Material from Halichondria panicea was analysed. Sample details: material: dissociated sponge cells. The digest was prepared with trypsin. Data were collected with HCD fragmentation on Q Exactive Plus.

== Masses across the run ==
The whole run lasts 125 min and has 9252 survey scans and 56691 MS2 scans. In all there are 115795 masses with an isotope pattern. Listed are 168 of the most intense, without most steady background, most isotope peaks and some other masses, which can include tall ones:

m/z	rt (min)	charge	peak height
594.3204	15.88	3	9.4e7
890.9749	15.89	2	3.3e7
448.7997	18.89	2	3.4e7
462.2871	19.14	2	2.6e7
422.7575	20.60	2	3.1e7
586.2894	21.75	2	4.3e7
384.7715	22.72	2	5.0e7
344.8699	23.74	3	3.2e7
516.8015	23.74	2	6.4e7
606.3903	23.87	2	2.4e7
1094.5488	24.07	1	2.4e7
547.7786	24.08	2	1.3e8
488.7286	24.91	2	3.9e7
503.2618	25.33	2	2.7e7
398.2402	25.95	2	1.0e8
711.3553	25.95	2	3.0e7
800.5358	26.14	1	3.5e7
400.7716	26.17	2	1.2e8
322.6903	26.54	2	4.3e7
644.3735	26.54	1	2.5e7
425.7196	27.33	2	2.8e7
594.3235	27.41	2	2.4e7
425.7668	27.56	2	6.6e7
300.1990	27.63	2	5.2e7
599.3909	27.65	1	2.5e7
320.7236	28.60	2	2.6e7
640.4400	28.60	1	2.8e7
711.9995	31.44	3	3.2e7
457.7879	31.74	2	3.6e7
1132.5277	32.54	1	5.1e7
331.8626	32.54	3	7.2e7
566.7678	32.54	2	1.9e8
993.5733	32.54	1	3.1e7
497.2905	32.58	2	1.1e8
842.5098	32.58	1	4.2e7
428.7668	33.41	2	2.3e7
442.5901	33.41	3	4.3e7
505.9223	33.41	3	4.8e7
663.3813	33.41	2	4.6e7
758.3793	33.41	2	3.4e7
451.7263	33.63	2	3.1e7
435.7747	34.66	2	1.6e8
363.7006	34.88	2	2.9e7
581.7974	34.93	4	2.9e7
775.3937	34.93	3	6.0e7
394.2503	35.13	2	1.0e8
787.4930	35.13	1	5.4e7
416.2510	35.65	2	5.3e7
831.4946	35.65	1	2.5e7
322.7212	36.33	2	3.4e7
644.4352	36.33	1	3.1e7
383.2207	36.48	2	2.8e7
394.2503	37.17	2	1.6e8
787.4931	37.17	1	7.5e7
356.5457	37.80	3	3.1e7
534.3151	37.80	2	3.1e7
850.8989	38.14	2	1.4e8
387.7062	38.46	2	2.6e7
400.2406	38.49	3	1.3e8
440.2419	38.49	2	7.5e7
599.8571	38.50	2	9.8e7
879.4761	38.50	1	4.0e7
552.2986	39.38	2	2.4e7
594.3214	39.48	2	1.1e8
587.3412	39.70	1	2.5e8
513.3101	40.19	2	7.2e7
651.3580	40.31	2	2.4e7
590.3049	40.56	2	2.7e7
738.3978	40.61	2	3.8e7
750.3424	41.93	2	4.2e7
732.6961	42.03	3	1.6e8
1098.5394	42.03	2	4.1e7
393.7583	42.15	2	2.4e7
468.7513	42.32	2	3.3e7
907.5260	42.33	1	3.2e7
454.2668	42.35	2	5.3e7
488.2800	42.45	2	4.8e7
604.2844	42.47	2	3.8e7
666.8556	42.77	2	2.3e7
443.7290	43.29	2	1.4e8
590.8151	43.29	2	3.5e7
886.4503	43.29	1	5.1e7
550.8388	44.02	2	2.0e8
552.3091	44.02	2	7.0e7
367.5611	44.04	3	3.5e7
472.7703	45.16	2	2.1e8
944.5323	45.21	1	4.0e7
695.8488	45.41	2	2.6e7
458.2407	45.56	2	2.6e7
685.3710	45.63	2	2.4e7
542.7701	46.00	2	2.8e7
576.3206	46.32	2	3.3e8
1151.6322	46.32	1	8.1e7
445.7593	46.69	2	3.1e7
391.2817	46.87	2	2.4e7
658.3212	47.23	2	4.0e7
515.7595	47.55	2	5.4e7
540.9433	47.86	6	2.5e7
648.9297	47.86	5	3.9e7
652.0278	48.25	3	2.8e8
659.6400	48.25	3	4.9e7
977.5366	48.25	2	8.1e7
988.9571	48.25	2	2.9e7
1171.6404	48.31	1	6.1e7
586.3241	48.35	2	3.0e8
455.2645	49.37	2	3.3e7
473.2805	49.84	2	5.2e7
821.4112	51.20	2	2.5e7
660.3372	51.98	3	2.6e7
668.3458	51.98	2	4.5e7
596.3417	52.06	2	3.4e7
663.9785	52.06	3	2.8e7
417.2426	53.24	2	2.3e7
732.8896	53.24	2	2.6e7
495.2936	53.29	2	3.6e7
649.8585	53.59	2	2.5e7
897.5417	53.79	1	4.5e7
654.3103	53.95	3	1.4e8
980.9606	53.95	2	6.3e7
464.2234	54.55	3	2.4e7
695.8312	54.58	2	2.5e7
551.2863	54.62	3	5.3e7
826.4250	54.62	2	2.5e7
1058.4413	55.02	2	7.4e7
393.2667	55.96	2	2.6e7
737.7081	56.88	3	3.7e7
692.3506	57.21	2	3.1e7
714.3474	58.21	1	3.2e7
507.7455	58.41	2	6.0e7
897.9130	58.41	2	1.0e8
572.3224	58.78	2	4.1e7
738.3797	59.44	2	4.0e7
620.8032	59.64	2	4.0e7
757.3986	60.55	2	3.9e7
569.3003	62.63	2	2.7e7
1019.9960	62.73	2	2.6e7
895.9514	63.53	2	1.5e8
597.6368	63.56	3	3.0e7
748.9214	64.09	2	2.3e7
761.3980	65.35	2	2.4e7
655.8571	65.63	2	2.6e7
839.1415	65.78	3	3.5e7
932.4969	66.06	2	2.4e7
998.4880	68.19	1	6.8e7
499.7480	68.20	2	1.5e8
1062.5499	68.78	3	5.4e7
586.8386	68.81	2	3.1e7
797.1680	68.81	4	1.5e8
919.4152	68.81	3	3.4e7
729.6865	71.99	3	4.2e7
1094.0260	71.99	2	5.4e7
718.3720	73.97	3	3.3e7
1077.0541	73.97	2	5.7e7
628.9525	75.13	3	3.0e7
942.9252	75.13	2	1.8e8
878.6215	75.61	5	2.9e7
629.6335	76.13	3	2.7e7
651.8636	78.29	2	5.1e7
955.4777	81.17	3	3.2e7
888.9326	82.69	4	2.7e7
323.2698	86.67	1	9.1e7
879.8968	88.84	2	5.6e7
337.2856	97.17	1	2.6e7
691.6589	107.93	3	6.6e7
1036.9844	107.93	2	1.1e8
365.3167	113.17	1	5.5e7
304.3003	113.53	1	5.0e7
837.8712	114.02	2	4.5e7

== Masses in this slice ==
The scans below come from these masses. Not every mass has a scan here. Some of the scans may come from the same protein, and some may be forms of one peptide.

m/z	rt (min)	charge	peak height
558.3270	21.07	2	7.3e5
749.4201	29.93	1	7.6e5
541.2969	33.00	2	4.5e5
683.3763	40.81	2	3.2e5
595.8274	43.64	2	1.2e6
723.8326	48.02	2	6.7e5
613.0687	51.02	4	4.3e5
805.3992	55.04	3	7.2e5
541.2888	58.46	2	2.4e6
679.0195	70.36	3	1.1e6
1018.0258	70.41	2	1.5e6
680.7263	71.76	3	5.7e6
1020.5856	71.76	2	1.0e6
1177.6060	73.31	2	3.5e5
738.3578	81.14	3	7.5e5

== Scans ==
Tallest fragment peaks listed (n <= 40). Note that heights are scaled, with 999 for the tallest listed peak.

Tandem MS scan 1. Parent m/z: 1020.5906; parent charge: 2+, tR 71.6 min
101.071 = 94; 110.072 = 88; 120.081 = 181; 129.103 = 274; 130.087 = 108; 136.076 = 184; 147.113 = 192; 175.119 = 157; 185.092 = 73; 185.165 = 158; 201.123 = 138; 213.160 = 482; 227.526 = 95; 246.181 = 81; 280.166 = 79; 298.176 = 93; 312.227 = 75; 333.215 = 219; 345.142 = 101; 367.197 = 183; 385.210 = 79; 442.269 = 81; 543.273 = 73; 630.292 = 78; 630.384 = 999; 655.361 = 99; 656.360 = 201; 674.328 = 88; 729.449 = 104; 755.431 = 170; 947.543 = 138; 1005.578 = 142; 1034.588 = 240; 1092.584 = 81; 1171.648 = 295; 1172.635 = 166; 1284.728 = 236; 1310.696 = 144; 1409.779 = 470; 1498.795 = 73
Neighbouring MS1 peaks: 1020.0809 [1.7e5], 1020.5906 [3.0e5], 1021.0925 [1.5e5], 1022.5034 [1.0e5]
Best candidate: VLVTGADVLHSFAVPSLSVK via the M+1 peak
Est. probability: 99%
Source protein: Cytochrome c oxidase subunit 2 (cox2, A0A3G5AW11, Halichondria panicea)
Matched peaks: 147.113: y1; 246.181: y2; 333.215: y3; 630.384: y6; 729.449: y7; 947.543: y9; 1034.588: y10; 1171.648: y11; 1284.728: y12; 213.160: b2; 312.227: b3; 656.360: b7; 755.431: b8; 1005.578: b10; 1310.696: b13; 1409.779: b14; 129.103: y1-H2O; 130.087: y1-NH3; 185.165: a2; 185.092: int PS; 201.123: int VT; 280.166: int PSL-H2O; 298.176: int PSL; 345.142: int TGAD; 385.210: int PSLS; 110.072: Imm-H; 120.081: Imm-F

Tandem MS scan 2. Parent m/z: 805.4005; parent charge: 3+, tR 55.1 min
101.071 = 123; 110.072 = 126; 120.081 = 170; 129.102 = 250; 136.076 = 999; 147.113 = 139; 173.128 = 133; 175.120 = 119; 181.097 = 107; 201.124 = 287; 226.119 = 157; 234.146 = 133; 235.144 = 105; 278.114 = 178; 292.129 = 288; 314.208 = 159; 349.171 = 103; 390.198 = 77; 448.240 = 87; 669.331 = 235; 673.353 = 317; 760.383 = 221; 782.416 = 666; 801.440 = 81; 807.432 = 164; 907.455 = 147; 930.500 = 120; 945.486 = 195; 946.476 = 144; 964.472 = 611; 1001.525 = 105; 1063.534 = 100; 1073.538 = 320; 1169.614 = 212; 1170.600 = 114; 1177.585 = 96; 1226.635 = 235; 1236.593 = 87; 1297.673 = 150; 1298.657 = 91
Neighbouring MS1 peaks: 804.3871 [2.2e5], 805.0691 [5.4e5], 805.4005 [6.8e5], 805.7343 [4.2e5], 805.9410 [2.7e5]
Best candidate: NRPDSVIYQYNVGFSPQVDSK via the M+1 peak
Est. probability: 99%
Source protein: Putative piwi-1 (A0A2S1PRW5, Halichondria panicea)
Matched peaks: 147.113: y1; 234.146: y2; 349.171: y3; 448.240: y4; 673.353: y6; 760.383: y7; 907.455: y8; 964.472: y9; 1063.534: y10; 1177.585: y11; 669.331: b6; 782.416: b7; 945.486: b8; 1073.538: b9; 1236.593: b10; 129.102: y1-H2O; 226.119: int PQ; 278.114: int YN; 292.129: int YQ; 101.071: Imm-Q; 120.081: Imm-F; 136.076: Imm-Y

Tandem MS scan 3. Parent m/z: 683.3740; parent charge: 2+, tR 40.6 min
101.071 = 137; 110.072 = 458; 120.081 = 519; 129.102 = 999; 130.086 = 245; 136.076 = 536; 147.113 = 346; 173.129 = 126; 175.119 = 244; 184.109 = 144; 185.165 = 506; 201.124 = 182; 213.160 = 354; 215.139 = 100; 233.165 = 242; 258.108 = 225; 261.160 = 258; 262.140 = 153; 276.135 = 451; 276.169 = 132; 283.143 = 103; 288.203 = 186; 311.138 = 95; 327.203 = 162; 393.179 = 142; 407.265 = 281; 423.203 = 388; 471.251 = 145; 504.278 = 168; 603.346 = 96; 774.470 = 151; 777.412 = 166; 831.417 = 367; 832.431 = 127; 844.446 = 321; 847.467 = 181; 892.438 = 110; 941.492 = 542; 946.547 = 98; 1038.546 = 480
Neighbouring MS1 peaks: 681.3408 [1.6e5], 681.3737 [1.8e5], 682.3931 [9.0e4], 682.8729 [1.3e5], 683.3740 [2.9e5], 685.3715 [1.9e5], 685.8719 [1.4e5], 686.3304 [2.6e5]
Best candidate: LVNPPPGTVIDDK via the M+1 peak
Est. probability: 98%
Source protein: Putative piwi-1 (A0A2S1PRW5, Halichondria panicea)
Matched peaks: 147.113: y1; 262.140: y2; 844.446: y8; 941.492: y9; 471.251: y9++; 1038.546: y10; 213.160: b2; 327.203: b3; 129.102: y1-H2O; 130.086: y1-NH3; 504.278: b5-NH3; 185.165: a2

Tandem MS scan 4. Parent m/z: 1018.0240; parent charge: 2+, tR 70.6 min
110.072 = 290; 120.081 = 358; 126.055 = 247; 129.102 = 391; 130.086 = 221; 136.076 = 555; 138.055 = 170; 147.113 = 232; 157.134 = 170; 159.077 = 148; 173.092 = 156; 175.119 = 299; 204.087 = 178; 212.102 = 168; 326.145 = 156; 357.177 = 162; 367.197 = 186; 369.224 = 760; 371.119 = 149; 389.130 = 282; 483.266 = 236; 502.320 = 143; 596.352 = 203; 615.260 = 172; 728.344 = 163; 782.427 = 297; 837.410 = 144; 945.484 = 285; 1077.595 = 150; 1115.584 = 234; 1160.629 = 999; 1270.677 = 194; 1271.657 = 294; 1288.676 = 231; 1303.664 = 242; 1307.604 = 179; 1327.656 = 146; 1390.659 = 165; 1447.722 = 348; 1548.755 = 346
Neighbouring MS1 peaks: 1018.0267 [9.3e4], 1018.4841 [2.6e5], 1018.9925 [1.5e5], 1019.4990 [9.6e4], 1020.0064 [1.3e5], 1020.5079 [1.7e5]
Best candidate: AGGSAASMLQPLLDNQIGYK via the M+1 peak
Est. probability: 90%
Source protein: Proteasome subunit beta (A0A3Q8QF26, Halichondria panicea)
Matched peaks: 147.113: y1; 367.197: y3; 837.410: y7; 1160.629: y10; 129.102: y1-H2O; 130.086: y1-NH3; 1270.677: y11-H2O; 1271.657: y11-NH3; 326.145: b5-H2O; 615.260: b8-H2O; 728.344: b9-H2O; 136.076: Imm-Y

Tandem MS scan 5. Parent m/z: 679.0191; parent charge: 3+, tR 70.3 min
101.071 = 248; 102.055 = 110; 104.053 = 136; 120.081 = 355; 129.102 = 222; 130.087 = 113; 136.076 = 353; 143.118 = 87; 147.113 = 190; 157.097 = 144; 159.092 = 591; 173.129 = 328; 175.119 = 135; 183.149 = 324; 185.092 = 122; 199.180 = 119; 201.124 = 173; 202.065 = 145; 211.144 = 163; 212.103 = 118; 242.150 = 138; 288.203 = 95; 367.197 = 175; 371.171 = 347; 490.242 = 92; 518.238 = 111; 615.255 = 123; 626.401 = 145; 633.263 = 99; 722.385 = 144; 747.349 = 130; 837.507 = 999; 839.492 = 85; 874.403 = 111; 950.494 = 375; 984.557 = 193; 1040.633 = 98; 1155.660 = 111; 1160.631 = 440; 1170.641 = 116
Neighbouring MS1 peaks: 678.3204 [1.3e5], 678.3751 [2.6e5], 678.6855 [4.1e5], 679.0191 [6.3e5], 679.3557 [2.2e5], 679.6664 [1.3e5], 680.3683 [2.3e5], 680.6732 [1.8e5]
Best candidate: AGGSAASMLQPLLDNQIGYK via the M+1 peak
Est. probability: 90%
Source protein: Proteasome subunit beta (A0A3Q8QF26, Halichondria panicea)
Matched peaks: 147.113: y1; 367.197: y3; 722.385: y6; 950.494: y8; 1160.631: y10; 633.263: b8; 874.403: b10; 129.102: y1-H2O; 130.087: y1-NH3; 615.255: b8-H2O; 101.071: a2; 104.053: Imm-M; 136.076: Imm-Y

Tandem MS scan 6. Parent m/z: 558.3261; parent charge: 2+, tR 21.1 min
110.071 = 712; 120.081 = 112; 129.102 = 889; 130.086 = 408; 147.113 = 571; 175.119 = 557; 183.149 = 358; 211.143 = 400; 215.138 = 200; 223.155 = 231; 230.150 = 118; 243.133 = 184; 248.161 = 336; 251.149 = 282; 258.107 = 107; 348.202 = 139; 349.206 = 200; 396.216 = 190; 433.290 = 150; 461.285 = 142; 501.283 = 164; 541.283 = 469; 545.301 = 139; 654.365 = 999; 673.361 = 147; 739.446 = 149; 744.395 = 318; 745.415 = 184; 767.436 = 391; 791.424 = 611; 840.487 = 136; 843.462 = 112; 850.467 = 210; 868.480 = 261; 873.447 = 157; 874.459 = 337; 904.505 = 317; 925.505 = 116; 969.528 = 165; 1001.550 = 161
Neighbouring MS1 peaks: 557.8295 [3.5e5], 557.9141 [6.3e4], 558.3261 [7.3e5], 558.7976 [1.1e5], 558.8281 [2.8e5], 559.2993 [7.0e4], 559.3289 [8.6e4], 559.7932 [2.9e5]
Best candidate: IPIHITQHR via the M+1 peak
Est. probability: 90%
Source protein: Putative piwi-1 (A0A2S1PRW5, Halichondria panicea)
Matched peaks: 175.119: y1; 541.283: y4; 654.365: y5; 791.424: y6; 396.216: y6++; 904.505: y7; 1001.550: y8; 501.283: y8++; 211.143: b2; 461.285: b4; 183.149: a2; 433.290: a4; 215.138: int IT; 223.155: int IH-CO; 251.149: int IH; 348.202: int PIH; 110.071: Imm-H

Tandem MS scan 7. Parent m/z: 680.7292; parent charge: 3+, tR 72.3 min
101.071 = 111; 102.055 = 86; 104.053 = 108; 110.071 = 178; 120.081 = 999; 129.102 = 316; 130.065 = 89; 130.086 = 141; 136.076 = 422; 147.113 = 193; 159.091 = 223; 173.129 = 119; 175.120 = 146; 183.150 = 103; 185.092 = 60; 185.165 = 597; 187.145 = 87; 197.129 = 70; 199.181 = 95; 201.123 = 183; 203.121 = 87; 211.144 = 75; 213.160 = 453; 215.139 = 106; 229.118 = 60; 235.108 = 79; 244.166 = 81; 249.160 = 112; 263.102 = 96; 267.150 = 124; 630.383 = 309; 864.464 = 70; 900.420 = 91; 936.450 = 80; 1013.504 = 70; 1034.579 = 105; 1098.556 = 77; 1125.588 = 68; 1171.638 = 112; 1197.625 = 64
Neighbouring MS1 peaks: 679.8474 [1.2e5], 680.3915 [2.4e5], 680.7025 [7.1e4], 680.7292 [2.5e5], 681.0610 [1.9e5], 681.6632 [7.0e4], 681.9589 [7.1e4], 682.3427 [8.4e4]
Best candidate: VLVTGADVLHSFAVPSLSVK via the M+1 peak
Est. probability: 90%
Source protein: Cytochrome c oxidase subunit 2 (cox2, A0A3G5AW11, Halichondria panicea)
Matched peaks: 147.113: y1; 630.383: y6; 1034.579: y10; 1171.638: y11; 864.464: y17++; 213.160: b2; 129.102: y1-H2O; 130.086: y1-NH3; 215.139: y4-NH3++; 185.165: a2; 173.129: int VT-CO; 185.092: int PS; 197.129: int VP; 201.123: int VT; 235.108: int SF; 110.071: Imm-H; 120.081: Imm-F

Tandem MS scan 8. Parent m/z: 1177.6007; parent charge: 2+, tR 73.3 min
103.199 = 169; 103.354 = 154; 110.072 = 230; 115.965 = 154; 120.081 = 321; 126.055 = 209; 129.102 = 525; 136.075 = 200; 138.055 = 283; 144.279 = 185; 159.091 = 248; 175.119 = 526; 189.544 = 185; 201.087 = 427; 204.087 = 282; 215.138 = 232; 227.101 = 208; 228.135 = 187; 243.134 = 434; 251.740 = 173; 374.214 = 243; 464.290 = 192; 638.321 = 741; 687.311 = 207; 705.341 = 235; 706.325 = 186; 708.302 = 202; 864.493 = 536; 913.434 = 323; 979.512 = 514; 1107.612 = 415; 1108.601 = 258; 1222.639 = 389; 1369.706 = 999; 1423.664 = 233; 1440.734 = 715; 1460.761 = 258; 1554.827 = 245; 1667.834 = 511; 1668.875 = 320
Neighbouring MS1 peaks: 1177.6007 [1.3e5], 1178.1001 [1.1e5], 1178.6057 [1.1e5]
Best candidate: AELEGWNLAFDKDLITYQAR via the M+1 peak
Est. probability: 99%
Source protein: Putative piwi-1 (A0A2S1PRW5, Halichondria panicea)
Matched peaks: 175.119: y1; 374.214: y3; 638.321: y5; 864.493: y7; 979.512: y8; 1107.612: y9; 1222.639: y10; 1369.706: y11; 1440.734: y12; 201.087: b2; 913.434: b8; 215.138: int IT; 228.135: int NL; 243.134: int EL; 120.081: Imm-F; 136.075: Imm-Y; 159.091: Imm-W

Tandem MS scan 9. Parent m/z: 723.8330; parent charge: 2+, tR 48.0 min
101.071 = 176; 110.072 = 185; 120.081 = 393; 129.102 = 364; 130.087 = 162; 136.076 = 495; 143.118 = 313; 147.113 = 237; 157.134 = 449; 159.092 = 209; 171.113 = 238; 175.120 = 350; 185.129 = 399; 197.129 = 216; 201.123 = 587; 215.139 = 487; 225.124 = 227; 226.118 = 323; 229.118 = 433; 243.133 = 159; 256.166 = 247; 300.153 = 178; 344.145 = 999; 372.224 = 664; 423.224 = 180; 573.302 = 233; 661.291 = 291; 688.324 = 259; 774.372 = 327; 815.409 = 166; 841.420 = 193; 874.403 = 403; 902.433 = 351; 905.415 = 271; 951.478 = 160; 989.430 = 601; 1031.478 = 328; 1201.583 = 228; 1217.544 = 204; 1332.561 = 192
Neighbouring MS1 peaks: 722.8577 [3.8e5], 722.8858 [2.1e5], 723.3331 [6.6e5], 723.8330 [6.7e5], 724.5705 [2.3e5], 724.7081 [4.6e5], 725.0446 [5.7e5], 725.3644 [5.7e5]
Best candidate: IDDIDWDSNPQK via the M+1 peak
Est. probability: 99%
Source protein: Putative piwi-1 (A0A2S1PRW5, Halichondria panicea)
Matched peaks: 147.113: y1; 372.224: y3; 573.302: y5; 688.324: y6; 874.403: y7; 989.430: y8; 1217.544: y10; 1332.561: y11; 229.118: b2; 344.145: b3; 129.102: y1-H2O; 130.087: y1-NH3; 201.123: a2; 226.118: int PQ; 101.071: Imm-Q; 159.092: Imm-W

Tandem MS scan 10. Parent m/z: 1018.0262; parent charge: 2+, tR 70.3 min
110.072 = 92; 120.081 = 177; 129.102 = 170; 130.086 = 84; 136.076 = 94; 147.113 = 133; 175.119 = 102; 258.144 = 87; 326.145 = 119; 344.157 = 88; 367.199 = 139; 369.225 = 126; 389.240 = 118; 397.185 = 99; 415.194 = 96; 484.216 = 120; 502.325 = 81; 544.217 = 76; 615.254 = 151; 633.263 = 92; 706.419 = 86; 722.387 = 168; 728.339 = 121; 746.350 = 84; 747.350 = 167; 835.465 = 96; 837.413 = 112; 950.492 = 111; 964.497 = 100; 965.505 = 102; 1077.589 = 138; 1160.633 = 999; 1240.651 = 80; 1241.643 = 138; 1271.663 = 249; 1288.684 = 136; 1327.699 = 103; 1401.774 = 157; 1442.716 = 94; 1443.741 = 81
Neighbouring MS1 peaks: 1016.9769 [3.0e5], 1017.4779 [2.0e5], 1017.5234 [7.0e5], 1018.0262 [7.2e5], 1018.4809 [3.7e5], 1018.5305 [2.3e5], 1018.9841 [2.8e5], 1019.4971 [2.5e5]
Best candidate: AGGSAASMLQPLLDNQIGYK via the M+1 peak
Est. probability: 99%
Source protein: Proteasome subunit beta (A0A3Q8QF26, Halichondria panicea)
Matched peaks: 147.113: y1; 367.199: y3; 722.387: y6; 837.413: y7; 950.492: y8; 1160.633: y10; 1288.684: y11; 1401.774: y12; 344.157: b5; 415.194: b6; 633.263: b8; 746.350: b9; 129.102: y1-H2O; 130.086: y1-NH3; 1271.663: y11-NH3; 326.145: b5-H2O; 397.185: b6-H2O; 484.216: b7-H2O; 615.254: b8-H2O; 728.339: b9-H2O; 136.076: Imm-Y; 747.350: b9 13C

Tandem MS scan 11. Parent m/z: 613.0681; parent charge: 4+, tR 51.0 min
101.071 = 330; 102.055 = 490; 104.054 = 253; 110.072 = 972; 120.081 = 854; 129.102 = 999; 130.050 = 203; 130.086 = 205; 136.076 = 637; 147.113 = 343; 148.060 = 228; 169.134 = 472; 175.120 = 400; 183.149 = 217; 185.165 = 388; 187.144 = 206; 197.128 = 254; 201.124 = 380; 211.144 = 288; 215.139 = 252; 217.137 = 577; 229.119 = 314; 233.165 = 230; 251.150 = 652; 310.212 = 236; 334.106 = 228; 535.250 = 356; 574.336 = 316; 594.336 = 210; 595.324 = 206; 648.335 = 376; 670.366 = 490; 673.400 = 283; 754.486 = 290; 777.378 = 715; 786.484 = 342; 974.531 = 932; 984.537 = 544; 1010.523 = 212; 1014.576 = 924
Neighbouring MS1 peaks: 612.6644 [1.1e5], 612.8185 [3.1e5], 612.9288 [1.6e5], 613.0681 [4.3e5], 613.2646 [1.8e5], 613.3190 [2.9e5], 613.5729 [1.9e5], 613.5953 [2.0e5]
Best candidate: KQYDIEVSDLDQPMLVSRPSK via the M+1 peak
Est. probability: 90%
Source protein: Putative piwi-1 (A0A2S1PRW5, Halichondria panicea)
Matched peaks: 147.113: y1; 574.336: y5; 673.400: y6; 786.484: y7; 1014.576: y9; 535.250: b4; 648.335: b5; 777.378: b6; 129.102: y1-H2O; 130.086: y1-NH3; 120.081: b2-H2O++; 101.071: Imm-Q; 102.055: Imm-E; 104.054: Imm-M; 136.076: Imm-Y

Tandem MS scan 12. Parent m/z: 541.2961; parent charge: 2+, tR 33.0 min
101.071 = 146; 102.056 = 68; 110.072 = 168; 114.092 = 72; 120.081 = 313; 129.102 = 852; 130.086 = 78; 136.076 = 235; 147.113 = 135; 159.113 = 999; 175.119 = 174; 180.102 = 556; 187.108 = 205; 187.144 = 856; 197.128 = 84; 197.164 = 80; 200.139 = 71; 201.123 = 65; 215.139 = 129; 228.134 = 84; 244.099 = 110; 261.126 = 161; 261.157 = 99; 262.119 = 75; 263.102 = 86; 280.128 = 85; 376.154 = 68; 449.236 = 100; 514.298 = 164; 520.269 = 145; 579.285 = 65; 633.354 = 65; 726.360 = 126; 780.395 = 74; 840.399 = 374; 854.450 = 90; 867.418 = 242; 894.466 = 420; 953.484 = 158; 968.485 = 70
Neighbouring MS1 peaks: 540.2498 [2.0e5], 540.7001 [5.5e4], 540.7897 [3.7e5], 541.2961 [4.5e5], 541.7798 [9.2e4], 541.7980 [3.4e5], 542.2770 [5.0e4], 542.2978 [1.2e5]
Best candidate: SVGGFIASTNK via the M+1 peak
Est. probability: 90%
Source protein: Putative piwi-1 (A0A2S1PRW5, Halichondria panicea)
Matched peaks: 147.113: y1; 261.157: y2; 449.236: y4; 520.269: y5; 633.354: y6; 894.466: y9; 187.108: b2; 129.102: y1-H2O; 130.086: y1-NH3; 159.113: a2; 262.119: int GGF; 120.081: Imm-F

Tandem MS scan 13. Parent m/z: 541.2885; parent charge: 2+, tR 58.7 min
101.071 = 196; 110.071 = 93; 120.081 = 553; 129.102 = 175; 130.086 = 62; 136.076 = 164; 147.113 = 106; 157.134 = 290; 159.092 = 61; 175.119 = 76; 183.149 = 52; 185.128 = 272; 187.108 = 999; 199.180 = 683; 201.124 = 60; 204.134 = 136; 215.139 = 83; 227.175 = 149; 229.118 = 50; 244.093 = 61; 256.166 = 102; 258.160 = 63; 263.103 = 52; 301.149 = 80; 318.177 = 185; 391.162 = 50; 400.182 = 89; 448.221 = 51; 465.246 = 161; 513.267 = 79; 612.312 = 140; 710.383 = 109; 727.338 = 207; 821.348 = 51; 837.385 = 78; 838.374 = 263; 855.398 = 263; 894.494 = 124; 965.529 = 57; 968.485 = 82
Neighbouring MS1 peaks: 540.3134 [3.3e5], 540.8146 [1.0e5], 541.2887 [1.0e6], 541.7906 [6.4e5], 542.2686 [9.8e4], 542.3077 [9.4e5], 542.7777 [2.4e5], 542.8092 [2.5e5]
Best candidate: SVGGFIASTNK via the M+1 peak
Est. probability: 65%
Source protein: Putative piwi-1 (A0A2S1PRW5, Halichondria panicea), if the peptide is right
Matched peaks: 147.113: y1; 187.108: b2; 301.149: b4; 448.221: b5; 129.102: y1-H2O; 130.086: y1-NH3; 120.081: Imm-F

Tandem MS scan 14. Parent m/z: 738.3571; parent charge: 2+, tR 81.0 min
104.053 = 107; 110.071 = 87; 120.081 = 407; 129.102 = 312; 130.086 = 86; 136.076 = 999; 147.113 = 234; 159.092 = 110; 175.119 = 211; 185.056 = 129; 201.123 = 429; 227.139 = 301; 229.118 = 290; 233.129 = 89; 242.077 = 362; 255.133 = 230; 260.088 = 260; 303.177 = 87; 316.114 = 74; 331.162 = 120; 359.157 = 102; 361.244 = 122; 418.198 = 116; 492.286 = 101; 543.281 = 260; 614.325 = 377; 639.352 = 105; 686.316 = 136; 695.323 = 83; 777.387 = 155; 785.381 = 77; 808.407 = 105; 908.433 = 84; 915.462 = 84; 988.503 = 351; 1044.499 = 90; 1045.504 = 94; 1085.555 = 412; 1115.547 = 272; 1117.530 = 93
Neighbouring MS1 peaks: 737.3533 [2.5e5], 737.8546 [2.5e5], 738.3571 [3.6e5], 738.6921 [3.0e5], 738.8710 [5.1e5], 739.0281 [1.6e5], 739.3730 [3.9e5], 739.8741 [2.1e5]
Best candidate: DSGVAEEFFMTLK via the M+2 peak
Est. probability: 99%
Source protein: Putative piwi-1 (A0A2S1PRW5, Halichondria panicea)
Matched peaks: 147.113: y1; 361.244: y3; 492.286: y4; 639.352: y5; 915.462: y7; 1044.499: y8; 1115.547: y9; 260.088: b3; 359.157: b4; 129.102: y1-H2O; 130.086: y1-NH3; 185.056: b2-H2O; 242.077: b3-H2O; 331.162: a4; 104.053: Imm-M; 120.081: Imm-F; 1045.504: y8 13C

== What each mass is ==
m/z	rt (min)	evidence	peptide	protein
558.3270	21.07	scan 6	IPIHITQHR via the M+1 peak	Putative piwi-1 (A0A2S1PRW5)
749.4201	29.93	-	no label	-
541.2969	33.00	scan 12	SVGGFIASTNK via the M+1 peak	Putative piwi-1 (A0A2S1PRW5)
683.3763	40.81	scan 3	LVNPPPGTVIDDK via the M+1 peak	Putative piwi-1 (A0A2S1PRW5)
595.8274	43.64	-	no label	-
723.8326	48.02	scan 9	IDDIDWDSNPQK via the M+1 peak	Putative piwi-1 (A0A2S1PRW5)
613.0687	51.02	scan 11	KQYDIEVSDLDQPMLVSRPSK via the M+1 peak	Putative piwi-1 (A0A2S1PRW5)
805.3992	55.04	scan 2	NRPDSVIYQYNVGFSPQVDSK via the M+1 peak	Putative piwi-1 (A0A2S1PRW5)
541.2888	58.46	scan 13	SVGGFIASTNK via the M+1 peak (uncertain)	Putative piwi-1 (A0A2S1PRW5), if the peptide is right
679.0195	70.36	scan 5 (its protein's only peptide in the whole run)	AGGSAASMLQPLLDNQIGYK via the M+1 peak	Proteasome subunit beta (A0A3Q8QF26) (rests on one peptide)
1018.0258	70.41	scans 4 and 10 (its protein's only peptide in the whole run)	AGGSAASMLQPLLDNQIGYK via the M+1 peak	Proteasome subunit beta (A0A3Q8QF26) (rests on one peptide)
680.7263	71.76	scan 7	VLVTGADVLHSFAVPSLSVK via the M+1 peak	cox2
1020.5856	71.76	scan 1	VLVTGADVLHSFAVPSLSVK via the M+1 peak	cox2
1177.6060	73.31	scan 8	AELEGWNLAFDKDLITYQAR via the M+1 peak	Putative piwi-1 (A0A2S1PRW5)
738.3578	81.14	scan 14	DSGVAEEFFMTLK via the M+2 peak	Putative piwi-1 (A0A2S1PRW5)

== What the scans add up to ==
- Scans 2, 3, 6, 8, 9, 11, 12 and 14: 8 peptides of Putative piwi-1 (A0A2S1PRW5, Halichondria panicea). These scans cover residues 143-163, 257-265, 339-350, 368-388, 457-476, 525-537, 671-681 and 785-797 of its 890 residues. Scan 13 may belong here too.